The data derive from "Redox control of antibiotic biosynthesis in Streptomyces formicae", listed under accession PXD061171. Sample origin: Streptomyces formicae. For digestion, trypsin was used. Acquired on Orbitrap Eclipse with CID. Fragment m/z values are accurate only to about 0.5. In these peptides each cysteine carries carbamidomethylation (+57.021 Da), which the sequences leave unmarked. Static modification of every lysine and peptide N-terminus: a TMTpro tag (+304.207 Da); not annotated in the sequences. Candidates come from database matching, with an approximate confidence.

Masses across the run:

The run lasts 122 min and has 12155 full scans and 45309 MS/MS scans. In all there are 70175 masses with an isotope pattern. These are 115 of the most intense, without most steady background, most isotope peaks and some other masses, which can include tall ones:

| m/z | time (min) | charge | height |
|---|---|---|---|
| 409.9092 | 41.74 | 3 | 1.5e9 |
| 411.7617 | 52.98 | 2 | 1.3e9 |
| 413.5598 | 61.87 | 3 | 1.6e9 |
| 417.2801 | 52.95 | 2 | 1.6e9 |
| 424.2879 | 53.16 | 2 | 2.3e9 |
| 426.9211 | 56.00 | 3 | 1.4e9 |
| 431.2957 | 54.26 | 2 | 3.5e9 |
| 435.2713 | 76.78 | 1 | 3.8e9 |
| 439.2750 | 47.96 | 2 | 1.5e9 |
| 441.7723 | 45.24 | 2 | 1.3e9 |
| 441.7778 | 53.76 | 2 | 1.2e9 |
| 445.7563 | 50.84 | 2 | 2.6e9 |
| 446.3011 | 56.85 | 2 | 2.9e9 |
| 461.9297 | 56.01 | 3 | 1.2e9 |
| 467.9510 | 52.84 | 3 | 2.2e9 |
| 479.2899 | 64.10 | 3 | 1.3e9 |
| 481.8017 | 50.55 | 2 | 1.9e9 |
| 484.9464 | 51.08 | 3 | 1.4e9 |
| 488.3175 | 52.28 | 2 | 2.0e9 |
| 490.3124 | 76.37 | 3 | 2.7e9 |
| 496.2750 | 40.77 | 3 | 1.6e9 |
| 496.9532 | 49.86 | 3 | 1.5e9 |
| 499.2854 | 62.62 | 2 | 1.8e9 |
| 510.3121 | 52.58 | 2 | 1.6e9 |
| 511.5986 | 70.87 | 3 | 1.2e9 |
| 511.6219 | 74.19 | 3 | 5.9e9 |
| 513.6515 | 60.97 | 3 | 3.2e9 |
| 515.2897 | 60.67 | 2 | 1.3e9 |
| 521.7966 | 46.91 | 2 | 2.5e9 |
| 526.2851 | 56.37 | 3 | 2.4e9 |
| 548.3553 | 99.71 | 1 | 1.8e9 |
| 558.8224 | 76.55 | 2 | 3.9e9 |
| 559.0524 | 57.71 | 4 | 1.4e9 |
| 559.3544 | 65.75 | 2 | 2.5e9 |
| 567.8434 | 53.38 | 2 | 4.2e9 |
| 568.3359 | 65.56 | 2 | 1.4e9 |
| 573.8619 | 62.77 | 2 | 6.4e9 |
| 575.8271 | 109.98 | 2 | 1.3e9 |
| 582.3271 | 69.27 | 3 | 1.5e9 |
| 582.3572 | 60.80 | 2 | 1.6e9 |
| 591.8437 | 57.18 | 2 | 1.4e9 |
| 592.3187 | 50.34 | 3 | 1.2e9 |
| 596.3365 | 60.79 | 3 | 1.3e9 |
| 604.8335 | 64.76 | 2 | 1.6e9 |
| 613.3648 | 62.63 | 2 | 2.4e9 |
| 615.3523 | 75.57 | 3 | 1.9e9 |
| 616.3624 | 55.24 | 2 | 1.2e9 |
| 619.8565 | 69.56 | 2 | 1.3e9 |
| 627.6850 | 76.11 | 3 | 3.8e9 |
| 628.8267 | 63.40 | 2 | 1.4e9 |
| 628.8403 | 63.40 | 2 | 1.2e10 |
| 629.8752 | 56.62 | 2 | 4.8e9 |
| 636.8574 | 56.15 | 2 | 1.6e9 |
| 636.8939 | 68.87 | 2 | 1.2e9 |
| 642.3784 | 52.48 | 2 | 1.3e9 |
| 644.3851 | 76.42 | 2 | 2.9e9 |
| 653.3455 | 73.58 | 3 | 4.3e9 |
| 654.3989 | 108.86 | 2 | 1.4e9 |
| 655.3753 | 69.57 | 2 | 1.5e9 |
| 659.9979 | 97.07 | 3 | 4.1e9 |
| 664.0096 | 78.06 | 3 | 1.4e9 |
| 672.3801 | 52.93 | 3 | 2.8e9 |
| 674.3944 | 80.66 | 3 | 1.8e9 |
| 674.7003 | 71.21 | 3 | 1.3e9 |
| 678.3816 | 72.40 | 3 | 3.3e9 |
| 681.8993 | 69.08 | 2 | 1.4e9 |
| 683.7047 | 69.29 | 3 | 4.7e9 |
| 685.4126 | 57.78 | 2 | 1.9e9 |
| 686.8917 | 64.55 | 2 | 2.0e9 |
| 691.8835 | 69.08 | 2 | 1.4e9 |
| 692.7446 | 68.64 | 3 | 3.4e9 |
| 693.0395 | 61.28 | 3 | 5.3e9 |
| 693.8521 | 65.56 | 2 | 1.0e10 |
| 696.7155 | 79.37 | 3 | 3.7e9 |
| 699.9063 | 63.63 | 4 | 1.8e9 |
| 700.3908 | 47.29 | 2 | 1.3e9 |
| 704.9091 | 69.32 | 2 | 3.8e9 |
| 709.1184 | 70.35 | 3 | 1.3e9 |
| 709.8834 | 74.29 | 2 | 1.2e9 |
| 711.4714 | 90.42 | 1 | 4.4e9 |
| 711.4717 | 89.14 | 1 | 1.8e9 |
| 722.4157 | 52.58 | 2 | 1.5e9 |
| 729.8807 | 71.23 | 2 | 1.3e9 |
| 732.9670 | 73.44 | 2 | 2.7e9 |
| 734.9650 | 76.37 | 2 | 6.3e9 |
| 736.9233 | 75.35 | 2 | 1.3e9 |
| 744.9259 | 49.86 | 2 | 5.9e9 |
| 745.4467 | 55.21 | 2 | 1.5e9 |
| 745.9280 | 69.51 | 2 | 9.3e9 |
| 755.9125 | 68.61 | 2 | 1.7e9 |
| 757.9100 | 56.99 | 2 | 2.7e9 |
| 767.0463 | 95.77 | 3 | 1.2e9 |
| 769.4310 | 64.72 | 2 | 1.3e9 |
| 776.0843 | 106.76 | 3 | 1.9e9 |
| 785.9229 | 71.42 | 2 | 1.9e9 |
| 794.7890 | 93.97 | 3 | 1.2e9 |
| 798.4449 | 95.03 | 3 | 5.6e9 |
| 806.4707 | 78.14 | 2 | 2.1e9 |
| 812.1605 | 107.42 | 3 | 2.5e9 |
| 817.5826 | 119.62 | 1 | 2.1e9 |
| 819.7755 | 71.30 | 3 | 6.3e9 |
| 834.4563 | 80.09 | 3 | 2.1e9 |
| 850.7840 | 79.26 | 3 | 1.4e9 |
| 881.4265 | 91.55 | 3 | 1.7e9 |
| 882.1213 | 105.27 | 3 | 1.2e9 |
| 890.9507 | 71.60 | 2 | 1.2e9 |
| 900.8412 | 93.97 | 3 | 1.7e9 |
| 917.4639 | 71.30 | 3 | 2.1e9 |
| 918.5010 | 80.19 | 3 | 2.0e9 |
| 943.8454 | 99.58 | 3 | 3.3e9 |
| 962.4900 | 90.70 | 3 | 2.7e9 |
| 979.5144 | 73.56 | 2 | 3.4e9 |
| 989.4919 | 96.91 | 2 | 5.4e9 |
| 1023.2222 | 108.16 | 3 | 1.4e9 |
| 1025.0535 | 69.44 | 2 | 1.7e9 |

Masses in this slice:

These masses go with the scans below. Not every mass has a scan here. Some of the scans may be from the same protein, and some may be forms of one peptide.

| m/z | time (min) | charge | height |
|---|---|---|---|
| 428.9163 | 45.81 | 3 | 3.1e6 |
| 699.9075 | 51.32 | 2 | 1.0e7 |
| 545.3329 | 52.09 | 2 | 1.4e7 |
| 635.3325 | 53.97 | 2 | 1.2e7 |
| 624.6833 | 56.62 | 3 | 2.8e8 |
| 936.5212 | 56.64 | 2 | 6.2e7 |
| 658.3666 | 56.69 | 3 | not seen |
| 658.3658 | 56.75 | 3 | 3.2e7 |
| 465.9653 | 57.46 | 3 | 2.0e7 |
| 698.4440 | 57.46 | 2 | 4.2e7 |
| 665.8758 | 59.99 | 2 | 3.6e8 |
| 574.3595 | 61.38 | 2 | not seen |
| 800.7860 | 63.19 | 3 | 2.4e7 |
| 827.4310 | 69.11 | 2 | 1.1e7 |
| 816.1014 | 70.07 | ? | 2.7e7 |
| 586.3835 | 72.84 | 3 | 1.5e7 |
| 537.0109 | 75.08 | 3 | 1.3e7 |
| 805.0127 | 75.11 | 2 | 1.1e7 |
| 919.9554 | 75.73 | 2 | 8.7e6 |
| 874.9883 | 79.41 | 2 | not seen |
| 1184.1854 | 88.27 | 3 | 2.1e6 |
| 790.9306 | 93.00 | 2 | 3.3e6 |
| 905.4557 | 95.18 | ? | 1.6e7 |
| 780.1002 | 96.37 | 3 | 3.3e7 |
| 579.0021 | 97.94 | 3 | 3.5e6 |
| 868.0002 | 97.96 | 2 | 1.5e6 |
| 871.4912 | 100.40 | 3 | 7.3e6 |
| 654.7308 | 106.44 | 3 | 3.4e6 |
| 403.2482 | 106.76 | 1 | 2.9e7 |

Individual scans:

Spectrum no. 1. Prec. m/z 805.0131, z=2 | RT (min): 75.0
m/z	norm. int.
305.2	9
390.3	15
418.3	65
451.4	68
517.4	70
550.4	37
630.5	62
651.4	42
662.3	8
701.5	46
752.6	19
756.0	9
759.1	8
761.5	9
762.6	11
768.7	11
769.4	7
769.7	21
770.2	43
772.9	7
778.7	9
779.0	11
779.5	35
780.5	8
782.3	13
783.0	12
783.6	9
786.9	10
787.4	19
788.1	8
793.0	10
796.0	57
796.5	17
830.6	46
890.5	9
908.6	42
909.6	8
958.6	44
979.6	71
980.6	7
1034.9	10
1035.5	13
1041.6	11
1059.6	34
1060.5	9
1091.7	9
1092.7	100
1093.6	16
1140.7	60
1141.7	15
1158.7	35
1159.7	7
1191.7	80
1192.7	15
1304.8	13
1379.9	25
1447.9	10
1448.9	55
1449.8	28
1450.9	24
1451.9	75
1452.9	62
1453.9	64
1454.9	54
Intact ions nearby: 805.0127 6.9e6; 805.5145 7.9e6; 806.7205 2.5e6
Annotation: 390.3 is a1 or y4^2, 418.3 is b1, 451.4 is y1, 517.4 is b2, 550.4 is y2, 630.5 is b3, 651.4 is y3, 701.5 is b4, 761.5 is y4-H2O, 762.6 is y4-NH3, 779.5 is y4, 780.5 is y4 iso1, 796.0 is precursor-H2O^2, 830.6 is b5, 890.5 is y5-H2O, 908.6 is y5, 909.6 is y5 iso1, 958.6 is b6, 979.6 is y6, 980.6 is y6 iso1, 1041.6 is b7-H2O, 1059.6 is b7, 1060.5 is b7 iso1, 1092.7 is y7, 1093.6 is y7 iso1, 1140.7 is b8-H2O, 1158.7 is b8, 1159.7 is b8 iso1, 1191.7 is y8, 1192.7 is y8 iso1
Sequence: LVLAEQTVK
Chance of being right: 0.99
From: Two-component system response regulator (KY5_2456, A0A291Q7S4)

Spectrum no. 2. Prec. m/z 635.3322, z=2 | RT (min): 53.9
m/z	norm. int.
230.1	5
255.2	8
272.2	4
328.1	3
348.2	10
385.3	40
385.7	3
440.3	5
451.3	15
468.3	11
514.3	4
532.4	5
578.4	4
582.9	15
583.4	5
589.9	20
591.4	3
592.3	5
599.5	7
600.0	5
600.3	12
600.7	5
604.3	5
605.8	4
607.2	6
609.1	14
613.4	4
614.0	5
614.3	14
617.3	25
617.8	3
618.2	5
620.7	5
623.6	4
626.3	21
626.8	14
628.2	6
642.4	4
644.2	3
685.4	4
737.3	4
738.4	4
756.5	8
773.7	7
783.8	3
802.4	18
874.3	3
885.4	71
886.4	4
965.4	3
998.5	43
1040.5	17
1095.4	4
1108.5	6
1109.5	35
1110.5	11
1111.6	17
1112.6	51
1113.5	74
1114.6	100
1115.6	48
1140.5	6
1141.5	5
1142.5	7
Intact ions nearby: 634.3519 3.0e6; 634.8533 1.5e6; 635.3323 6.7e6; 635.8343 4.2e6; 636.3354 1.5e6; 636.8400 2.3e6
Annotation: 255.2 is y2-NH3, 272.2 is y2, 385.3 is y3, 440.3 is a1, 468.3 is b1, 514.3 is y4, 600.3 is a2, 626.3 is precursor-H2O^2, 628.2 is b2, 642.4 is y6, 685.4 is b3, 738.4 is b4-H2O, 756.5 is b4, 802.4 is y7, 885.4 is b5, 886.4 is b5 iso1, 998.5 is b6, 1095.4 is b7
Sequence: YCGAELPR
Chance of being right: 0.99
From: Methylmalonyl-CoA mutase (KY5_4988, A0A291QER1)

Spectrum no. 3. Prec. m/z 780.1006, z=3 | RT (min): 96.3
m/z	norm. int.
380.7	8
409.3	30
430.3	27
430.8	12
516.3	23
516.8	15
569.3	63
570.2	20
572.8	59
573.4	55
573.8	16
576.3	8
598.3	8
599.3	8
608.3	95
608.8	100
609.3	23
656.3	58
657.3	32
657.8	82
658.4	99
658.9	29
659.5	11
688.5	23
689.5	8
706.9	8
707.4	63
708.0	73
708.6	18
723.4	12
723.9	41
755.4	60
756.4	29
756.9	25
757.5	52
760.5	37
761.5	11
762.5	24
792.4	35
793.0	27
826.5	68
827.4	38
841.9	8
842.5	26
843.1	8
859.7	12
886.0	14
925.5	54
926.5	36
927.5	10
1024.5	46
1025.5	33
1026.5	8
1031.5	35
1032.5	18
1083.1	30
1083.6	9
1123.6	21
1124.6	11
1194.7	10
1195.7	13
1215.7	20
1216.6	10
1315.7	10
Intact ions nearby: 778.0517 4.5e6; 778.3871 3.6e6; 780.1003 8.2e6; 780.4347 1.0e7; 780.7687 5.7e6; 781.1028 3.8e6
Annotation: 380.7 is b5^2, 409.3 is y3, 516.3 is b8^2, 569.3 is y4, 570.2 is y4 iso1, 576.3 is b3, 608.8 is b10^2, 656.3 is y5, 657.3 is y5 iso1, 658.4 is b11^2, 707.4 is b12^2, 755.4 is y6, 756.4 is y6 iso1, 756.9 is b13^2, 760.5 is b5, 761.5 is b5 iso1, 792.4 is b14^2, 826.5 is y7, 827.4 is y7 iso1, 841.9 is b15^2, 886.0 is b16^2, 925.5 is y8, 926.5 is y8 iso1, 1024.5 is y9, 1025.5 is y9 iso1, 1031.5 is b8, 1032.5 is b8 iso1, 1123.6 is y10, 1124.6 is y10 iso1, 1194.7 is y11, 1215.7 is b10, 1216.6 is b10 iso1
Sequence: VGDLAVGDLAVVVAVSCPHR
Chance of being right: 0.99
From: Molybdopterin synthase catalytic subunit 1 (KY5_5322, A0A291QEW2)

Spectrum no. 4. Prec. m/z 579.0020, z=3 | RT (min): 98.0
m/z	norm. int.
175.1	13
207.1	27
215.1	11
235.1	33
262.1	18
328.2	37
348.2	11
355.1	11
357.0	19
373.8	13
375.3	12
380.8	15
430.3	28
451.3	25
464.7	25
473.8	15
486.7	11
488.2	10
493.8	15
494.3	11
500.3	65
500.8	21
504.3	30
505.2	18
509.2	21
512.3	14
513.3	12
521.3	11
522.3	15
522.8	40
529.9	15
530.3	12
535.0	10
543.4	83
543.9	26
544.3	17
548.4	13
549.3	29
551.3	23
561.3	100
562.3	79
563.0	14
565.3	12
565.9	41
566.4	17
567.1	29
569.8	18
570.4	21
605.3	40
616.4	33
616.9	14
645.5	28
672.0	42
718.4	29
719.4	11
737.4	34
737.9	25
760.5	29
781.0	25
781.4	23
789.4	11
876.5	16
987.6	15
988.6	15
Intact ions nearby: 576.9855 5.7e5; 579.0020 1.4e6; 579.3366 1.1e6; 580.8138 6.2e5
Annotation: 175.1 is y1, 262.1 is y2, 375.3 is y3, 473.8 is b7^2, 488.2 is y9^2, 500.3 is b8-H2O^2, 504.3 is y4, 565.9 is b9^2, 605.3 is y5, 616.4 is b10^2, 672.0 is b11-H2O^2, 718.4 is y6, 719.4 is y6 iso1, 737.4 is b12^2, 760.5 is b5, 781.0 is b13^2, 789.4 is y7, 876.5 is y8
Sequence: LDAGVVSALTELSR
Chance of being right: 0.90
From: Integral membrane protein (J4032_35555, A0ABY3WZ85)

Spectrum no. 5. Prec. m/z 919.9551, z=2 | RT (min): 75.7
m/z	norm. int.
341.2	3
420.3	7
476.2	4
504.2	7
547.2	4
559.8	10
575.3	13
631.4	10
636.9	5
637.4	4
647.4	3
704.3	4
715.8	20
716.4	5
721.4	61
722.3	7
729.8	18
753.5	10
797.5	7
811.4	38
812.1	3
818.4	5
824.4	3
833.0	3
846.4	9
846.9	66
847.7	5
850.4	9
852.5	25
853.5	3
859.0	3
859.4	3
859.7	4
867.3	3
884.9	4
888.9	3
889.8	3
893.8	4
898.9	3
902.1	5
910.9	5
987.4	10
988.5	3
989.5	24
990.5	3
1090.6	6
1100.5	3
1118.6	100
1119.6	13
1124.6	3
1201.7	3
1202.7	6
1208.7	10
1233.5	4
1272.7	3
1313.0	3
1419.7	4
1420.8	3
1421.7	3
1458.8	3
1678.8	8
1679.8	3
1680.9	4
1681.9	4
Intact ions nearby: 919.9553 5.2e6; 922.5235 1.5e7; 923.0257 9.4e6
Annotation: 420.3 is b1, 559.8 is b7^2, 704.3 is y6-NH3, 721.4 is y6, 722.3 is y6 iso1, 729.8 is b10^2, 753.5 is b4, 811.4 is b11^2, 824.4 is a5, 846.9 is b12^2, 850.4 is y7, 852.5 is b5, 853.5 is b5 iso1, 987.4 is y8, 988.5 is y8 iso1, 989.5 is b6, 990.5 is b6 iso1, 1090.6 is a7, 1100.5 is b7-H2O, 1118.6 is b7, 1119.6 is b7 iso1, 1233.5 is y10, 1272.7 is b9, 1419.7 is y12, 1420.8 is y12 iso1, 1458.8 is b10
Sequence: DSVFVHEPGWYAQ
Chance of being right: 0.99
From: Ferredoxin reductase (KY5_2526c, A0A291Q7Y9)

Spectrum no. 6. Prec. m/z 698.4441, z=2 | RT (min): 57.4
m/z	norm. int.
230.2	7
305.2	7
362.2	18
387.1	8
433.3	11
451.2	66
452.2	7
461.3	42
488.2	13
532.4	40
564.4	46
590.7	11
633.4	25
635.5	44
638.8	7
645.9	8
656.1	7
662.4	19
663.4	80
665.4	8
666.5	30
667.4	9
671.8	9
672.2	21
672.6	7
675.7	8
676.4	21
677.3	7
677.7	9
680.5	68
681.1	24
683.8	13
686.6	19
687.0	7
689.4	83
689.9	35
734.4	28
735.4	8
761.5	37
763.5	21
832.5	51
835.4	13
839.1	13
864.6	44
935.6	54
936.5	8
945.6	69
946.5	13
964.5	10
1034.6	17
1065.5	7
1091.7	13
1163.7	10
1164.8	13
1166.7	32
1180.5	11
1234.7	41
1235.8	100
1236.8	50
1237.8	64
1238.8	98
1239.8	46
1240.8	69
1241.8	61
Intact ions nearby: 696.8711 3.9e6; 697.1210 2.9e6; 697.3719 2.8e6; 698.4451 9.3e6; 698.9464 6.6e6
Annotation: 362.2 is b1, 433.3 is a2 or y1-H2O, 451.2 is y1, 452.2 is y1 iso1, 461.3 is b2, 532.4 is b3, 564.4 is y2, 633.4 is b4, 635.5 is y3, 689.4 is precursor-H2O^2, 761.5 is b5, 763.5 is y4, 832.5 is b6, 864.6 is y5, 935.6 is y6, 936.5 is y6 iso1, 945.6 is b7, 946.5 is b7 iso1, 1034.6 is y7
Sequence: GVATQALK
Chance of being right: 0.99
From: VWFA domain-containing protein (KY5_4166c, A0A291QCI0)

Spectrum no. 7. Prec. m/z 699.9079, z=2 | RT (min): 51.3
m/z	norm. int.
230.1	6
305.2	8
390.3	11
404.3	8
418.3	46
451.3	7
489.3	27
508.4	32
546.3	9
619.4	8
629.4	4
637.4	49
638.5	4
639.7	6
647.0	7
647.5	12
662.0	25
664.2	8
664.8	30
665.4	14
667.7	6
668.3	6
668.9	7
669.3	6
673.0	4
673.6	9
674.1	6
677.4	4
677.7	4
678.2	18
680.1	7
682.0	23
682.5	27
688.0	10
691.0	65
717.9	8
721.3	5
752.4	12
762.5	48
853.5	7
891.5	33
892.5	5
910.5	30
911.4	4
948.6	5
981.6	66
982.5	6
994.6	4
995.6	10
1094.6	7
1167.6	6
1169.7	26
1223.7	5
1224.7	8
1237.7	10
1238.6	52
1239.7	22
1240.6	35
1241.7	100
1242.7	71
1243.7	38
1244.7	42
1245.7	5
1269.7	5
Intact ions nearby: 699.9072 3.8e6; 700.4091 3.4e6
Annotation: 390.3 is a1, 418.3 is b1, 451.3 is y1, 489.3 is b2, 508.4 is y2, 546.3 is b3, 619.4 is y3-H2O or a4, 629.4 is b4-H2O, 637.4 is y3, 638.5 is y3 iso1, 647.5 is b4, 691.0 is precursor-H2O^2, 752.4 is y4, 762.5 is b5, 853.5 is y5, 891.5 is b6, 910.5 is y6, 911.4 is y6 iso1, 948.6 is b7, 981.6 is y7, 982.5 is y7 iso1
Sequence: LAGTDEGK
Chance of being right: 0.99
From: Antitoxin (KY5_5916c, A0A291QHH2)

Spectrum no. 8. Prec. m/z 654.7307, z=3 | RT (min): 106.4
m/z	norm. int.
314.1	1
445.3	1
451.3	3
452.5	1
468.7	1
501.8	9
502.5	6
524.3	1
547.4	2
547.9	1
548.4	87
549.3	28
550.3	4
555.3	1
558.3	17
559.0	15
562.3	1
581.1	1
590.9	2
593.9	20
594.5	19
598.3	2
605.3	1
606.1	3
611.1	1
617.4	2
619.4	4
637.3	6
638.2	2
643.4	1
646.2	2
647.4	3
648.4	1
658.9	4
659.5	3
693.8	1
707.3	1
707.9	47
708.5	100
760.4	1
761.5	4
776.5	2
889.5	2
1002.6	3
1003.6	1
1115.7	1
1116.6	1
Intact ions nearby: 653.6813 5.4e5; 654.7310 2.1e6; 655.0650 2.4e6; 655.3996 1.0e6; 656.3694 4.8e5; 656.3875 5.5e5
Annotation: 451.3 is y1, 501.8 is b6^2, 548.4 is y2, 549.3 is y2 iso1, 558.3 is b7^2, 593.9 is b8^2, 647.4 is y3, 648.4 is y3 iso1, 658.9 is b9^2, 707.9 is b10^2, 761.5 is b4, 1002.6 is b6, 1003.6 is b6 iso1, 1115.7 is b7
Sequence: DVLEQLLAEVPK
Chance of being right: 0.99
From: ATP/GTP-binding protein (KY5_4625, A0A291QDW4)

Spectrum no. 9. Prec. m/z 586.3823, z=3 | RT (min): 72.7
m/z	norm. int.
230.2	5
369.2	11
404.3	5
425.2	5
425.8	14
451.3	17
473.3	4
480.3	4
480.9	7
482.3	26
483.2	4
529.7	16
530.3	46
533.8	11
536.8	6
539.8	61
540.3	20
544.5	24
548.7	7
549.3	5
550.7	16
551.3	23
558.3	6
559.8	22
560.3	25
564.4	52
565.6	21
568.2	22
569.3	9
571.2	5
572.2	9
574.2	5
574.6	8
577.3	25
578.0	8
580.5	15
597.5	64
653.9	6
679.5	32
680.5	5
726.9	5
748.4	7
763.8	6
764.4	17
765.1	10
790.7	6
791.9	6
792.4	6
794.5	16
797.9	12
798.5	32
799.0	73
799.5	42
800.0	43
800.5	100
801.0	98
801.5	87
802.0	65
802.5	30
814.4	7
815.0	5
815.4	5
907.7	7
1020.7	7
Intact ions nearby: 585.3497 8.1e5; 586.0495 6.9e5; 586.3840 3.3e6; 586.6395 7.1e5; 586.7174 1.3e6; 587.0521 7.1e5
Annotation: 369.2 is b1^2, 425.8 is b2^2, 451.3 is y1, 482.3 is b3^2, 539.8 is b4^2, 564.4 is y2, 565.6 is y2 iso1, 580.5 is precursor-H2O^3, 597.5 is b5^2, 653.9 is b6^2, 679.5 is y3, 680.5 is y3 iso1, 794.5 is y4, 907.7 is y5, 1020.7 is y6
Sequence: KLIDDLK
Chance of being right: 0.99
From: Molybdopterin synthase catalytic subunit 1 (KY5_5322, A0A291QEW2)

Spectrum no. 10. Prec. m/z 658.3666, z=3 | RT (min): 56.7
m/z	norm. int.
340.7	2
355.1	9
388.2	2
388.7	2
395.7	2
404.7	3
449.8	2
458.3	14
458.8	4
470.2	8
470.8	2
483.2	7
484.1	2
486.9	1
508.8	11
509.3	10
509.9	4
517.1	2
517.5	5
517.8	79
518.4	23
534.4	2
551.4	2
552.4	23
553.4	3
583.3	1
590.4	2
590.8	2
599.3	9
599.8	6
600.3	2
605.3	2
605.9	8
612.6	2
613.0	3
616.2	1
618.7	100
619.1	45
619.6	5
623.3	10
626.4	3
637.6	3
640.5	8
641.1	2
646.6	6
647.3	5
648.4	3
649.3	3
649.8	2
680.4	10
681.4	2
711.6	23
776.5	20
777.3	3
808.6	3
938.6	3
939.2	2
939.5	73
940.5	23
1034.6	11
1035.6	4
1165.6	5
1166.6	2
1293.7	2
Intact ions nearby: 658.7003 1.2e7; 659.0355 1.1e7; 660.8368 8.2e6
Annotation: 508.8 is y6-H2O^2, 517.8 is y6^2, 552.4 is y2, 553.4 is y2 iso1, 590.4 is y7-H2O^2, 599.3 is y7^2, 680.4 is y3, 681.4 is y3 iso1, 711.6 is b9^2, 776.5 is b4, 777.3 is b4 iso1, 808.6 is y4, 939.5 is b5, 940.5 is b5 iso1, 1034.6 is y6, 1035.6 is y6 iso1, 1165.6 is b7, 1166.6 is b7 iso1, 1293.7 is b8
Sequence: LTEQYPEQQKT
Chance of being right: 0.99
From: NADH-quinone oxidoreductase subunit I (nuoI, A0A291QE48)

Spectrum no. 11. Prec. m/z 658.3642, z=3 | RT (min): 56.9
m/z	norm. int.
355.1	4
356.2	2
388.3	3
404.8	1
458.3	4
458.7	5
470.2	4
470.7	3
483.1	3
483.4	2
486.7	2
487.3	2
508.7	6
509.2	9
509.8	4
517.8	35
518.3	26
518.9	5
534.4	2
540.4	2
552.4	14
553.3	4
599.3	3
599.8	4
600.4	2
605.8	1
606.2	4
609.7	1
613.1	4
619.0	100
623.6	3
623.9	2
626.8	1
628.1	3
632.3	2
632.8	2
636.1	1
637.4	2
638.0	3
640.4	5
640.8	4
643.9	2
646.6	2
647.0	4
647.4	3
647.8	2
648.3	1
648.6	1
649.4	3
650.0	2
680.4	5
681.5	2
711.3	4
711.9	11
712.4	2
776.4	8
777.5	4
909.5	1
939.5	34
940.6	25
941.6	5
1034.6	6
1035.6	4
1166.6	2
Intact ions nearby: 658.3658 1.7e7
Same precursor as scan 10 and at about the same time. The peaks in common include scan 10's b4, b5, b9^2, y2, y3, y6, y6^2 and y7^2.
Annotation: 509.2 is y6-NH3^2 or y6-H2O^2, 517.8 is y6^2, 552.4 is y2, 553.3 is y2 iso1, 599.3 is y7^2, 647.4 is b8^2, 680.4 is y3, 681.5 is y3 iso1, 711.9 is b9^2, 776.4 is b4, 777.5 is b4 iso1, 939.5 is b5, 940.6 is b5 iso1, 1034.6 is y6, 1035.6 is y6 iso1
Sequence: LTEQYPEQQKT
Chance of being right: 0.99
From: NADH-quinone oxidoreductase subunit I (nuoI, A0A291QE48)

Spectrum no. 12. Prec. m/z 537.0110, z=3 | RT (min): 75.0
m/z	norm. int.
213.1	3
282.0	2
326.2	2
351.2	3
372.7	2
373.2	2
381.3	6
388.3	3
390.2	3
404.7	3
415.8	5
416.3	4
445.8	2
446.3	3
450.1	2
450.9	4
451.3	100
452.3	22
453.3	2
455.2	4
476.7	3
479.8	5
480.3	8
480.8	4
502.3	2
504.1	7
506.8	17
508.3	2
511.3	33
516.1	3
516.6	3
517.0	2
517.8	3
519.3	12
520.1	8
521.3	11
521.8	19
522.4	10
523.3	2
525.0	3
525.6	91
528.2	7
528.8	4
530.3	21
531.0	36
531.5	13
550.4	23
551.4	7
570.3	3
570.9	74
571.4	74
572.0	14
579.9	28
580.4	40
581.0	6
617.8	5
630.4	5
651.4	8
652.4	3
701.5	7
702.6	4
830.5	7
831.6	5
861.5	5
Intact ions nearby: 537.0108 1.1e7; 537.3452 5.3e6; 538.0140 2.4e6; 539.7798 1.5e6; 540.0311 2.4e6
Same neutral mass as scan 1, at another charge and at about the same time. Shared peaks include scan 1's b3, b4, b5, y1, y2 and y3.
Annotation: 451.3 is y1, 452.3 is y1 iso1, 480.3 is b6^2, 521.3 is b7-H2O^2, 530.3 is b7^2, 550.4 is y2, 551.4 is y2 iso1, 570.9 is b8-H2O^2, 579.9 is b8^2, 630.4 is b3, 651.4 is y3, 652.4 is y3 iso1, 701.5 is b4, 830.5 is b5
Sequence: LVLAEQTVK
Chance of being right: 0.99
From: Two-component system response regulator (KY5_2456, A0A291Q7S4)

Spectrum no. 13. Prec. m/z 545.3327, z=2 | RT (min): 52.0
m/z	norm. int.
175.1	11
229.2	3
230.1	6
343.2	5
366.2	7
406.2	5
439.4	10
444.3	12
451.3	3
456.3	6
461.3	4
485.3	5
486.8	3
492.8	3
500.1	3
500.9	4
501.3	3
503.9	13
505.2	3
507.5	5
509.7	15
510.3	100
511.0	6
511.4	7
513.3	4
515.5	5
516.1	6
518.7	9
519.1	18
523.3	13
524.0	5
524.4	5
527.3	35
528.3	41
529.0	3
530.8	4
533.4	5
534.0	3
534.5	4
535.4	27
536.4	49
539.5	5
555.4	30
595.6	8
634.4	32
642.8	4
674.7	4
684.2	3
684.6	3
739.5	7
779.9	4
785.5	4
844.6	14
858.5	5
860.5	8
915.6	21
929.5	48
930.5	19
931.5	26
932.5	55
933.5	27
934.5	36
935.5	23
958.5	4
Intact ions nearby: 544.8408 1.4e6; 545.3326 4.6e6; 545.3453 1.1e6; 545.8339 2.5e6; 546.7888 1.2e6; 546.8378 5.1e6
Annotation: 175.1 is y1, 439.4 is y4-NH3, 456.3 is y4, 507.5 is a2, 535.4 is b2, 536.4 is precursor-H2O^2, 555.4 is y5, 634.4 is b3, 844.6 is b5, 915.6 is b6
Sequence: TEVPLAR
Chance of being right: 0.95
From: Putative iron-regulated membrane protein, Iron-uptake factor PiuB (KY5_7653, A0A291QLU1)

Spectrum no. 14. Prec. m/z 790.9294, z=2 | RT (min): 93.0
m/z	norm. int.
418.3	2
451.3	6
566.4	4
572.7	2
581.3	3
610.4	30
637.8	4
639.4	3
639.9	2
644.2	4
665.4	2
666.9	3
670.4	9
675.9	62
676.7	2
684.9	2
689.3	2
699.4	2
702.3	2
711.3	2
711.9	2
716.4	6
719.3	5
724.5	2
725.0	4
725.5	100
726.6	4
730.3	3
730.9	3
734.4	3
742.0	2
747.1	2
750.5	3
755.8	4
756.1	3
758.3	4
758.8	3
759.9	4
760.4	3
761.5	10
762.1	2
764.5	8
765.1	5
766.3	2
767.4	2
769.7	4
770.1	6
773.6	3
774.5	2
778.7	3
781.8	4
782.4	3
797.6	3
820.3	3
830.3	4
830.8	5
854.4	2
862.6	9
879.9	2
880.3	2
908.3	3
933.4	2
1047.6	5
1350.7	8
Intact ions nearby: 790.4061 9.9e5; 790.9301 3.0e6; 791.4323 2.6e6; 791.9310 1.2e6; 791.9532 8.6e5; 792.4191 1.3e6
Annotation: 418.3 is b1, 644.2 is y6-H2O, 719.3 is y7, 761.5 is b4, 820.3 is y8, 862.6 is b5, 1047.6 is b7, 1350.7 is b10
Sequence: LTEITGQDGMVL
Chance of being right: 0.90
From: Ferredoxin reductase (KY5_2526c, A0A291Q7Y9)

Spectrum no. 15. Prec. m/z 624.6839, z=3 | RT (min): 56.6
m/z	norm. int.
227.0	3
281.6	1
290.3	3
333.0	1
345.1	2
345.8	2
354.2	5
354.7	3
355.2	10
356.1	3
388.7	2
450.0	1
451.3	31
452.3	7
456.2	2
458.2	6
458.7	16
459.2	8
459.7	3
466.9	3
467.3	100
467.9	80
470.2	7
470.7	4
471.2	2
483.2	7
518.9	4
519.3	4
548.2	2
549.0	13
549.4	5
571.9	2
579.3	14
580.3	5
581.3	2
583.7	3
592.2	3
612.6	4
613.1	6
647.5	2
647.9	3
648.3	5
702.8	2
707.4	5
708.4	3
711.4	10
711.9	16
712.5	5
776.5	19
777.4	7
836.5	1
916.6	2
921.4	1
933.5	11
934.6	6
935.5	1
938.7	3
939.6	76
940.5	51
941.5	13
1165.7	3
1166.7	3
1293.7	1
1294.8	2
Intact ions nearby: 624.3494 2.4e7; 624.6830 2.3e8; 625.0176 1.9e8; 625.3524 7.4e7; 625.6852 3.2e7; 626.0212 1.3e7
Compared with scan 11, the neutral mass is about 101.04 Da lighter. The peaks in common include that scan's b4 and b5. Moved by the same mass, divided by the ion's charge: that scan's y2 to 451.3 (y1 here), y3 to 579.3 (y2 here), y6 to 933.5 (y5 here), y6^2 to 467.3 (y5^2 here), y7^2 to 549.0 (y6^2 here).
Annotation: 290.3 is y2^2, 354.2 is y3^2, 451.3 is y1, 452.3 is y1 iso1, 458.2 is y5-H2O^2, 459.2 is y5-NH3^2, 467.3 is y5^2, 470.2 is b5^2, 518.9 is b6^2, 549.0 is y6^2, 579.3 is y2, 580.3 is y2 iso1, 613.1 is y7^2, 648.3 is b3, 707.4 is y3, 711.4 is b9^2, 776.5 is b4, 777.4 is b4 iso1, 836.5 is y4, 933.5 is y5, 934.6 is y5 iso1, 939.6 is b5, 940.5 is b5 iso1, 1165.7 is b7, 1166.7 is b7 iso1, 1293.7 is b8
Sequence: LTEQYPEQQK
Chance of being right: 0.99
From: NADH-quinone oxidoreductase subunit I (nuoI, A0A291QE48)

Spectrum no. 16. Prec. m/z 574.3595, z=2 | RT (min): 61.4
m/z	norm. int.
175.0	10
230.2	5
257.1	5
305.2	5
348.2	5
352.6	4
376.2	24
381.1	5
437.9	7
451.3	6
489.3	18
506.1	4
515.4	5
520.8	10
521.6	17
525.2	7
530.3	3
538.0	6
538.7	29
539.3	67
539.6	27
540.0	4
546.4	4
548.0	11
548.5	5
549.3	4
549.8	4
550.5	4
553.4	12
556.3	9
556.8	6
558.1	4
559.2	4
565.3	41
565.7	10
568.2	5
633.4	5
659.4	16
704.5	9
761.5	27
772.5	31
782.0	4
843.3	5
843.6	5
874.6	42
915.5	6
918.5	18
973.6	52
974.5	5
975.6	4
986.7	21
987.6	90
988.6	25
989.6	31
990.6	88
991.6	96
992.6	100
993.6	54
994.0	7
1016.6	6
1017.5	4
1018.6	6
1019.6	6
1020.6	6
Annotation: 175.0 is y1, 257.1 is y2-NH3, 348.2 is a1, 376.2 is b1, 489.3 is b2, 515.4 is y5, 548.5 is a3, 565.3 is precursor-H2O^2, 633.4 is b4, 659.4 is y7, 704.5 is b5, 761.5 is b6, 772.5 is y8, 874.6 is b7, 973.6 is b8, 974.5 is b8 iso1
Sequence: ALSGAGLVR
Chance of being right: 0.99
From: Transcriptional regulator, GntR family (KY5_5611c, A0A291QG00)

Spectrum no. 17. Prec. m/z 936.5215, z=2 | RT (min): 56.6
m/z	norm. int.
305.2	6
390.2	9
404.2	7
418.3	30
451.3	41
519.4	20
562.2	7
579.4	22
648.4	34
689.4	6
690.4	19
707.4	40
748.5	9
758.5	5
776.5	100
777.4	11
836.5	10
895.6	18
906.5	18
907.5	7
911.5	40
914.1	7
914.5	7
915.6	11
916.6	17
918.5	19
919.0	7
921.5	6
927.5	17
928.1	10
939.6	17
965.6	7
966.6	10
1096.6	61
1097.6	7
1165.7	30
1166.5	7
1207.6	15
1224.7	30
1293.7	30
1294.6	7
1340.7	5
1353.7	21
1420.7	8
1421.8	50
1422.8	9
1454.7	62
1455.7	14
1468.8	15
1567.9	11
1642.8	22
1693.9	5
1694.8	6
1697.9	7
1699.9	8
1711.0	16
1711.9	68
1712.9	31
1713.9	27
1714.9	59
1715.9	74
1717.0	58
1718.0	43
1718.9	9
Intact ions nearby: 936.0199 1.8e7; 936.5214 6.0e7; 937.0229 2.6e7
Same neutral mass as scan 15, in a different charge state and at about the same time. Recurring here: scan 15's b4, b5, b7, b8, y1, y2, y3 and y4.
Annotation: 390.2 is a1, 418.3 is b1, 451.3 is y1, 519.4 is b2, 562.2 is y2-NH3, 579.4 is y2, 648.4 is b3, 689.4 is y3-H2O, 690.4 is y3-NH3, 707.4 is y3, 748.5 is a4, 758.5 is b4-H2O, 776.5 is b4, 777.4 is b4 iso1, 836.5 is y4, 915.6 is y5-H2O, 916.6 is y5-NH3, 921.5 is b5-H2O, 927.5 is precursor-H2O^2, 939.6 is b5, 1096.6 is y6, 1097.6 is y6 iso1, 1165.7 is b7, 1166.5 is b7 iso1, 1207.6 is y7-NH3, 1224.7 is y7, 1293.7 is b8, 1294.6 is b8 iso1, 1353.7 is y8, 1421.8 is b9, 1422.8 is b9 iso1, 1454.7 is y9, 1455.7 is y9 iso1
Sequence: LTEQYPEQQK
Chance of being right: 0.99
From: NADH-quinone oxidoreductase subunit I (nuoI, A0A291QE48)

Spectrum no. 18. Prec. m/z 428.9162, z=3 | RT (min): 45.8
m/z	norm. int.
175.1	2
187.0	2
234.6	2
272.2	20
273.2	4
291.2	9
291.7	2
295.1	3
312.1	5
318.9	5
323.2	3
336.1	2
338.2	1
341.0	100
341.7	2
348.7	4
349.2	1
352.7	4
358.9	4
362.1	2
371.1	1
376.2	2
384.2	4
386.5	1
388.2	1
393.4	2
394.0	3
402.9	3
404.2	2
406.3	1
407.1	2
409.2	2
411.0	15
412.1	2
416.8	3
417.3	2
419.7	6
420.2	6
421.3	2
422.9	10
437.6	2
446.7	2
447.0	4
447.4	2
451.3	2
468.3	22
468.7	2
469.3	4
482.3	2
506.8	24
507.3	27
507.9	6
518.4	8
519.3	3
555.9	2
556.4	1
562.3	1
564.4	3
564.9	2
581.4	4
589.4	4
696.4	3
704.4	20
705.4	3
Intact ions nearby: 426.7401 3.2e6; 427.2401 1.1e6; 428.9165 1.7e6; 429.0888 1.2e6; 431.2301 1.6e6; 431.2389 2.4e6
Annotation: 175.1 is y1, 234.6 is y4^2, 291.2 is y5^2, 295.1 is y2-NH3, 312.1 is y2, 352.7 is b4^2, 422.9 is precursor-H2O^3, 468.3 is y4, 555.9 is b8^2, 581.4 is y5, 704.4 is b4, 705.4 is b4 iso1
Sequence: AAEQLGVHR
Chance of being right: 0.99
From: ABC transporter permease (KY5_7460, A0A291QLN6)

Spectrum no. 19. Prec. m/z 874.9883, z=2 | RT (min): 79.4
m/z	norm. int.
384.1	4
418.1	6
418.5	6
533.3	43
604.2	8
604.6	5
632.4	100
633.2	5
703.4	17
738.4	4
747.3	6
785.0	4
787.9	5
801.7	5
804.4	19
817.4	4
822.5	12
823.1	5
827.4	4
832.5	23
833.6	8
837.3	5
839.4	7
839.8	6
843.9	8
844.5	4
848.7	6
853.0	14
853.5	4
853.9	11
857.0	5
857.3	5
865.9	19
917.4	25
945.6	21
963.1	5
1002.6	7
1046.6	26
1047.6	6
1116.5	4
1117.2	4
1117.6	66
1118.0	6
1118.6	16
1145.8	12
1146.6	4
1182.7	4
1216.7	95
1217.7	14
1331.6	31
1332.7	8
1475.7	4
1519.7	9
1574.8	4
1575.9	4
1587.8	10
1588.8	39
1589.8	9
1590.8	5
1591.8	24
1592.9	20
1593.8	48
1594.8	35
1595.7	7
Annotation: 418.5 is b1, 533.3 is b2, 604.2 is b3, 632.4 is y6, 633.2 is y6 iso1, 703.4 is b4, 747.3 is y7, 804.4 is y8, 832.5 is b5, 833.6 is b5 iso1, 865.9 is precursor-H2O^2, 917.4 is y9, 945.6 is b6, 1002.6 is b7, 1046.6 is y10, 1047.6 is y10 iso1, 1117.6 is b8, 1145.8 is y11, 1216.7 is y12, 1217.7 is y12 iso1, 1331.6 is y13, 1332.7 is y13 iso1, 1475.7 is b12, 1574.8 is b13, 1575.9 is b13 iso1
Sequence: LDAVELGDGSLTVR
Chance of being right: 0.99
From: Beta-galactosidase (KY5_6360c, A0A291QIJ0)

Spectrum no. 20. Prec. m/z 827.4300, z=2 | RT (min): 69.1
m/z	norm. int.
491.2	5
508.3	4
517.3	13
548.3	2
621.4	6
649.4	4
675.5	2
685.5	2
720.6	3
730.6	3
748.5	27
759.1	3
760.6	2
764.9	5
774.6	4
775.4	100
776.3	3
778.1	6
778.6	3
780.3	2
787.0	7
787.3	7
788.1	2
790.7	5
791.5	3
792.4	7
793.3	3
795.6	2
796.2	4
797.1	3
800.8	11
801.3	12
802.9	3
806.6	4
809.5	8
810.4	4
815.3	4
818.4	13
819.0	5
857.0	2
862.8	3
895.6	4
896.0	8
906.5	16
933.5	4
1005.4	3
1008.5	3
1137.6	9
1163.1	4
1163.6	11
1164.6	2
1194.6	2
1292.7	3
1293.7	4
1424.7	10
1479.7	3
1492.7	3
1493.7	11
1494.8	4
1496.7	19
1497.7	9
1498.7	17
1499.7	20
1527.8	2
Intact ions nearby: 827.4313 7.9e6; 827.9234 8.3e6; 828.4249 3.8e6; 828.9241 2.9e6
Annotation: 491.2 is b2, 517.3 is y4, 548.3 is b3, 621.4 is a4, 649.4 is b4, 748.5 is b5, 792.4 is y6-NH3, 793.3 is y6-NH3 iso1, 809.5 is y6, 810.4 is y6 iso1, 818.4 is precursor-H2O^2, 906.5 is y7, 1008.5 is b7, 1137.6 is b8, 1163.6 is y10, 1164.6 is y10 iso1, 1194.6 is b9, 1292.7 is y11, 1293.7 is b10, 1479.7 is b11
Sequence: GEGTVPYEGVWR
Chance of being right: 0.99
From: Histidine kinase/HSP90-like ATPase domain-containing protein (KY5_7120, A0A291QKP2)

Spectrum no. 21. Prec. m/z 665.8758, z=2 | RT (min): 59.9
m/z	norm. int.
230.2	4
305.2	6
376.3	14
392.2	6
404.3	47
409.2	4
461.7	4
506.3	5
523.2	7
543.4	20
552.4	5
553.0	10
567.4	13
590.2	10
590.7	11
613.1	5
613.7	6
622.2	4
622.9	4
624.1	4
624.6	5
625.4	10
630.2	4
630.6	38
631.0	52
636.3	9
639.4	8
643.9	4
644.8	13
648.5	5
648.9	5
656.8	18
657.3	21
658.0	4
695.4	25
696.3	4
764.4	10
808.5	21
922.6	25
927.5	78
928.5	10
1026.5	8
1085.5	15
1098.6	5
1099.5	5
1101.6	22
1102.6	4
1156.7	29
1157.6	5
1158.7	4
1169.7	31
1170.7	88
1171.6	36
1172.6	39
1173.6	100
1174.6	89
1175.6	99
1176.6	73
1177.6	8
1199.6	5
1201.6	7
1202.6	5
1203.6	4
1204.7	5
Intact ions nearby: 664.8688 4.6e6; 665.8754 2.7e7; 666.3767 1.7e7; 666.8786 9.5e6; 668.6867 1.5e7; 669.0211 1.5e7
Annotation: 376.3 is a1, 392.2 is y3-NH3, 404.3 is b1, 409.2 is y3, 506.3 is y4-NH3, 523.2 is y4, 567.4 is b2, 636.3 is y5, 656.8 is precursor-H2O^2, 695.4 is b3, 696.3 is b3 iso1, 764.4 is y6, 808.5 is b4, 922.6 is b5, 927.5 is y7, 928.5 is y7 iso1, 1085.5 is b6, 1156.7 is b7, 1157.6 is b7 iso1
Sequence: VYQINYAR
Chance of being right: 0.99
From: NADH-quinone oxidoreductase subunit I (nuoI, A0A291QE48)

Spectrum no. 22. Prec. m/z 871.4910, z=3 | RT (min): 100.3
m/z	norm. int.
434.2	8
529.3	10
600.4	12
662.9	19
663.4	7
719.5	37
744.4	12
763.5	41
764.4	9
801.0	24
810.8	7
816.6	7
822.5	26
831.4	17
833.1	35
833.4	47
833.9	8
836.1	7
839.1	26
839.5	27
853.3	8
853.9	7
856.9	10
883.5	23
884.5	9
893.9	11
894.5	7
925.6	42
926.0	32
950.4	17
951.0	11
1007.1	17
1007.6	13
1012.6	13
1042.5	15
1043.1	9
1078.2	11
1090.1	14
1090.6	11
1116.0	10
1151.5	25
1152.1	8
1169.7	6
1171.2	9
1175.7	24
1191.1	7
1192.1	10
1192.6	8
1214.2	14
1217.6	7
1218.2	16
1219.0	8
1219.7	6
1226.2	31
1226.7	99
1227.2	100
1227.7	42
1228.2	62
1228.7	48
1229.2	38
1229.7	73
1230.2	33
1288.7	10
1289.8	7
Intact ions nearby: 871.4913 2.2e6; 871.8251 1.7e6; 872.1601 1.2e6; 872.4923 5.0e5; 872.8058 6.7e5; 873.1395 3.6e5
Annotation: 434.2 is b1, 529.3 is y4, 600.4 is y5, 662.9 is b6^2, 719.5 is b7^2, 763.5 is b4, 764.4 is b4 iso1, 801.0 is b8^2, 833.4 is b16^3, 883.5 is y8, 884.5 is y8 iso1, 893.9 is b10^2, 925.6 is y13^2, 950.4 is b11^2, 1007.1 is b12^2, 1012.6 is y9, 1042.5 is b13^2, 1078.2 is b14^2, 1090.1 is y16^2, 1171.2 is b15^2, 1175.7 is y10, 1288.7 is y11, 1289.8 is y11 iso1
Sequence: ELTDKELYEGLLAAWRP
Chance of being right: 0.99
From: VWFA domain-containing protein (KY5_4166c, A0A291QCI0)

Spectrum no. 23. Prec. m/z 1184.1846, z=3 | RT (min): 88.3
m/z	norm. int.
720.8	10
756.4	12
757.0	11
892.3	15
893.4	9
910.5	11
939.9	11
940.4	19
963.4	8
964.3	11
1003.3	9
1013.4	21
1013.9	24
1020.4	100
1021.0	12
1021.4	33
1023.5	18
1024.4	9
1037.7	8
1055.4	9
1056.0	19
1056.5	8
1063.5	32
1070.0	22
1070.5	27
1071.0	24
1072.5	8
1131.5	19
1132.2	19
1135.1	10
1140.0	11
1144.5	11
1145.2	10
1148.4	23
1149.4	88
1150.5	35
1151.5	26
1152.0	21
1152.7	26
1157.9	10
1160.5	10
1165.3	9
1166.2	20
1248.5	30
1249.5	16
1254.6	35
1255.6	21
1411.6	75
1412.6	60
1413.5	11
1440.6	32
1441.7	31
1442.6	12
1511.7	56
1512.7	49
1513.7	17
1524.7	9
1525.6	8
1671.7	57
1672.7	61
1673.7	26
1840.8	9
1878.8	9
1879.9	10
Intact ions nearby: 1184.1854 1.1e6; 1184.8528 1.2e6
Annotation: 892.3 is y7, 893.4 is y7 iso1, 910.5 is b5, 939.9 is y17^2, 963.4 is y8, 1013.9 is b15^2, 1020.4 is y9, 1023.5 is b6, 1024.4 is b6 iso1, 1055.4 is y19^2, 1070.5 is b16^2, 1131.5 is y10-H2O, 1148.4 is y20^2, 1149.4 is y10, 1150.5 is y10 iso1, 1248.5 is y11, 1249.5 is y11 iso1, 1254.6 is b8, 1255.6 is b8 iso1, 1411.6 is y12, 1412.6 is y12 iso1, 1440.6 is b9, 1441.7 is b9 iso1, 1511.7 is b10, 1512.7 is b10 iso1, 1524.7 is y13, 1525.6 is y13 iso1, 1671.7 is b11, 1672.7 is b11 iso1, 1878.8 is y17, 1879.9 is y17 iso1
Sequence: CVGCELCAWACPADAIYVEGADNTEEER as its M+1 isotope
Chance of being right: 0.90
From: NADH-quinone oxidoreductase subunit I (nuoI, A0A291QE48)

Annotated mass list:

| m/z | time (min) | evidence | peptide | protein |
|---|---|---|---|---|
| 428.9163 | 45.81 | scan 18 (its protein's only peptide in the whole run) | AAEQLGVHR | ABC transporter permease (A0A291QLN6) (rests on one peptide) |
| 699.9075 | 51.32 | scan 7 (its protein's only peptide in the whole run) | LAGTDEGK | Antitoxin (A0A291QHH2) (rests on one peptide) |
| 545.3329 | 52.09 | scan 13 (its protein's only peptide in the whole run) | TEVPLAR | Putative iron-regulated membrane protein, Iron-uptake factor PiuB (A0A291QLU1) (rests on one peptide) |
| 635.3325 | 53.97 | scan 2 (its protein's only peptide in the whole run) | YCGAELPR | Methylmalonyl-CoA mutase (A0A291QER1) (rests on one peptide) |
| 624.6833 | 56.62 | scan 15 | LTEQYPEQQK | nuoI |
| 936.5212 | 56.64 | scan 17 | LTEQYPEQQK | nuoI |
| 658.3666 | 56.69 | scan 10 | LTEQYPEQQKT | nuoI |
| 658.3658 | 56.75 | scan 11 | LTEQYPEQQKT | nuoI |
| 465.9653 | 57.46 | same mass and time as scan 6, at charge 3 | GVATQALK | VWFA domain-containing protein (A0A291QCI0) |
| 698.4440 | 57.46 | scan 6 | GVATQALK | VWFA domain-containing protein (A0A291QCI0) |
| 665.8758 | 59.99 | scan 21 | VYQINYAR | nuoI |
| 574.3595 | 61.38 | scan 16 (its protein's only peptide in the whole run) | ALSGAGLVR | Transcriptional regulator, GntR family (A0A291QG00) (rests on one peptide) |
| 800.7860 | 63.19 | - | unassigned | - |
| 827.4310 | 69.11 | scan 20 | GEGTVPYEGVWR | Histidine kinase/HSP90-like ATPase domain-containing protein (A0A291QKP2) |
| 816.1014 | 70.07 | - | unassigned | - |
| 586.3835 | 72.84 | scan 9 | KLIDDLK | Molybdopterin synthase catalytic subunit 1 (A0A291QEW2) |
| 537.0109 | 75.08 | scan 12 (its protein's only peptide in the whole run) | LVLAEQTVK | Two-component system response regulator (A0A291Q7S4) (rests on one peptide) |
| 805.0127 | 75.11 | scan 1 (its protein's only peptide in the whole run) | LVLAEQTVK | Two-component system response regulator (A0A291Q7S4) (rests on one peptide) |
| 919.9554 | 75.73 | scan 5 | DSVFVHEPGWYAQ | Ferredoxin reductase (A0A291Q7Y9) |
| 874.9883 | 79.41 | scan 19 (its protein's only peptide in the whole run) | LDAVELGDGSLTVR | Beta-galactosidase (A0A291QIJ0) (rests on one peptide) |
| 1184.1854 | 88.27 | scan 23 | CVGCELCAWACPADAIYVEGADNTEEER as its M+1 isotope | nuoI |
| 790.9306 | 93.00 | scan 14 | LTEITGQDGMVL | Ferredoxin reductase (A0A291Q7Y9) |
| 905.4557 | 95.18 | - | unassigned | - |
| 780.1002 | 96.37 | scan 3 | VGDLAVGDLAVVVAVSCPHR | Molybdopterin synthase catalytic subunit 1 (A0A291QEW2) |
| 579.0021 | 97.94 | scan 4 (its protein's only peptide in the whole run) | LDAGVVSALTELSR | Integral membrane protein (A0ABY3WZ85) (rests on one peptide) |
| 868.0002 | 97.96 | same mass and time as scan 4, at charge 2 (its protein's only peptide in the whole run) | LDAGVVSALTELSR | Integral membrane protein (A0ABY3WZ85) (rests on one peptide) |
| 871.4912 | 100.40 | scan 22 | ELTDKELYEGLLAAWRP | VWFA domain-containing protein (A0A291QCI0) |
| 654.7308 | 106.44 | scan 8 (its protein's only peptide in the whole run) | DVLEQLLAEVPK | ATP/GTP-binding protein (A0A291QDW4) (rests on one peptide) |
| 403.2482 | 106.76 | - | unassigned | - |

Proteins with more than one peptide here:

- Scans 3 and 9: 2 peptides of Molybdopterin synthase catalytic subunit 1 (KY5_5322, A0A291QEW2). These scans cover residues 98-117 and 126-132 of its 154 residues.
- Scans 5 and 14: 2 peptides of Ferredoxin reductase (KY5_2526c, A0A291Q7Y9). These scans cover residues 61-73 and 216-227 of its 420 residues.
- Scans 6 and 22: 2 peptides of VWFA domain-containing protein (KY5_4166c, A0A291QCI0). These scans cover residues 542-549 and 593-609 of its 609 residues.
- Scans 10, 11, 15, 17, 21 and 23: 4 peptides of NADH-quinone oxidoreductase subunit I (nuoI, A0A291QE48). These scans cover residues 55-65, 86-113 and 123-130 of its 237 residues.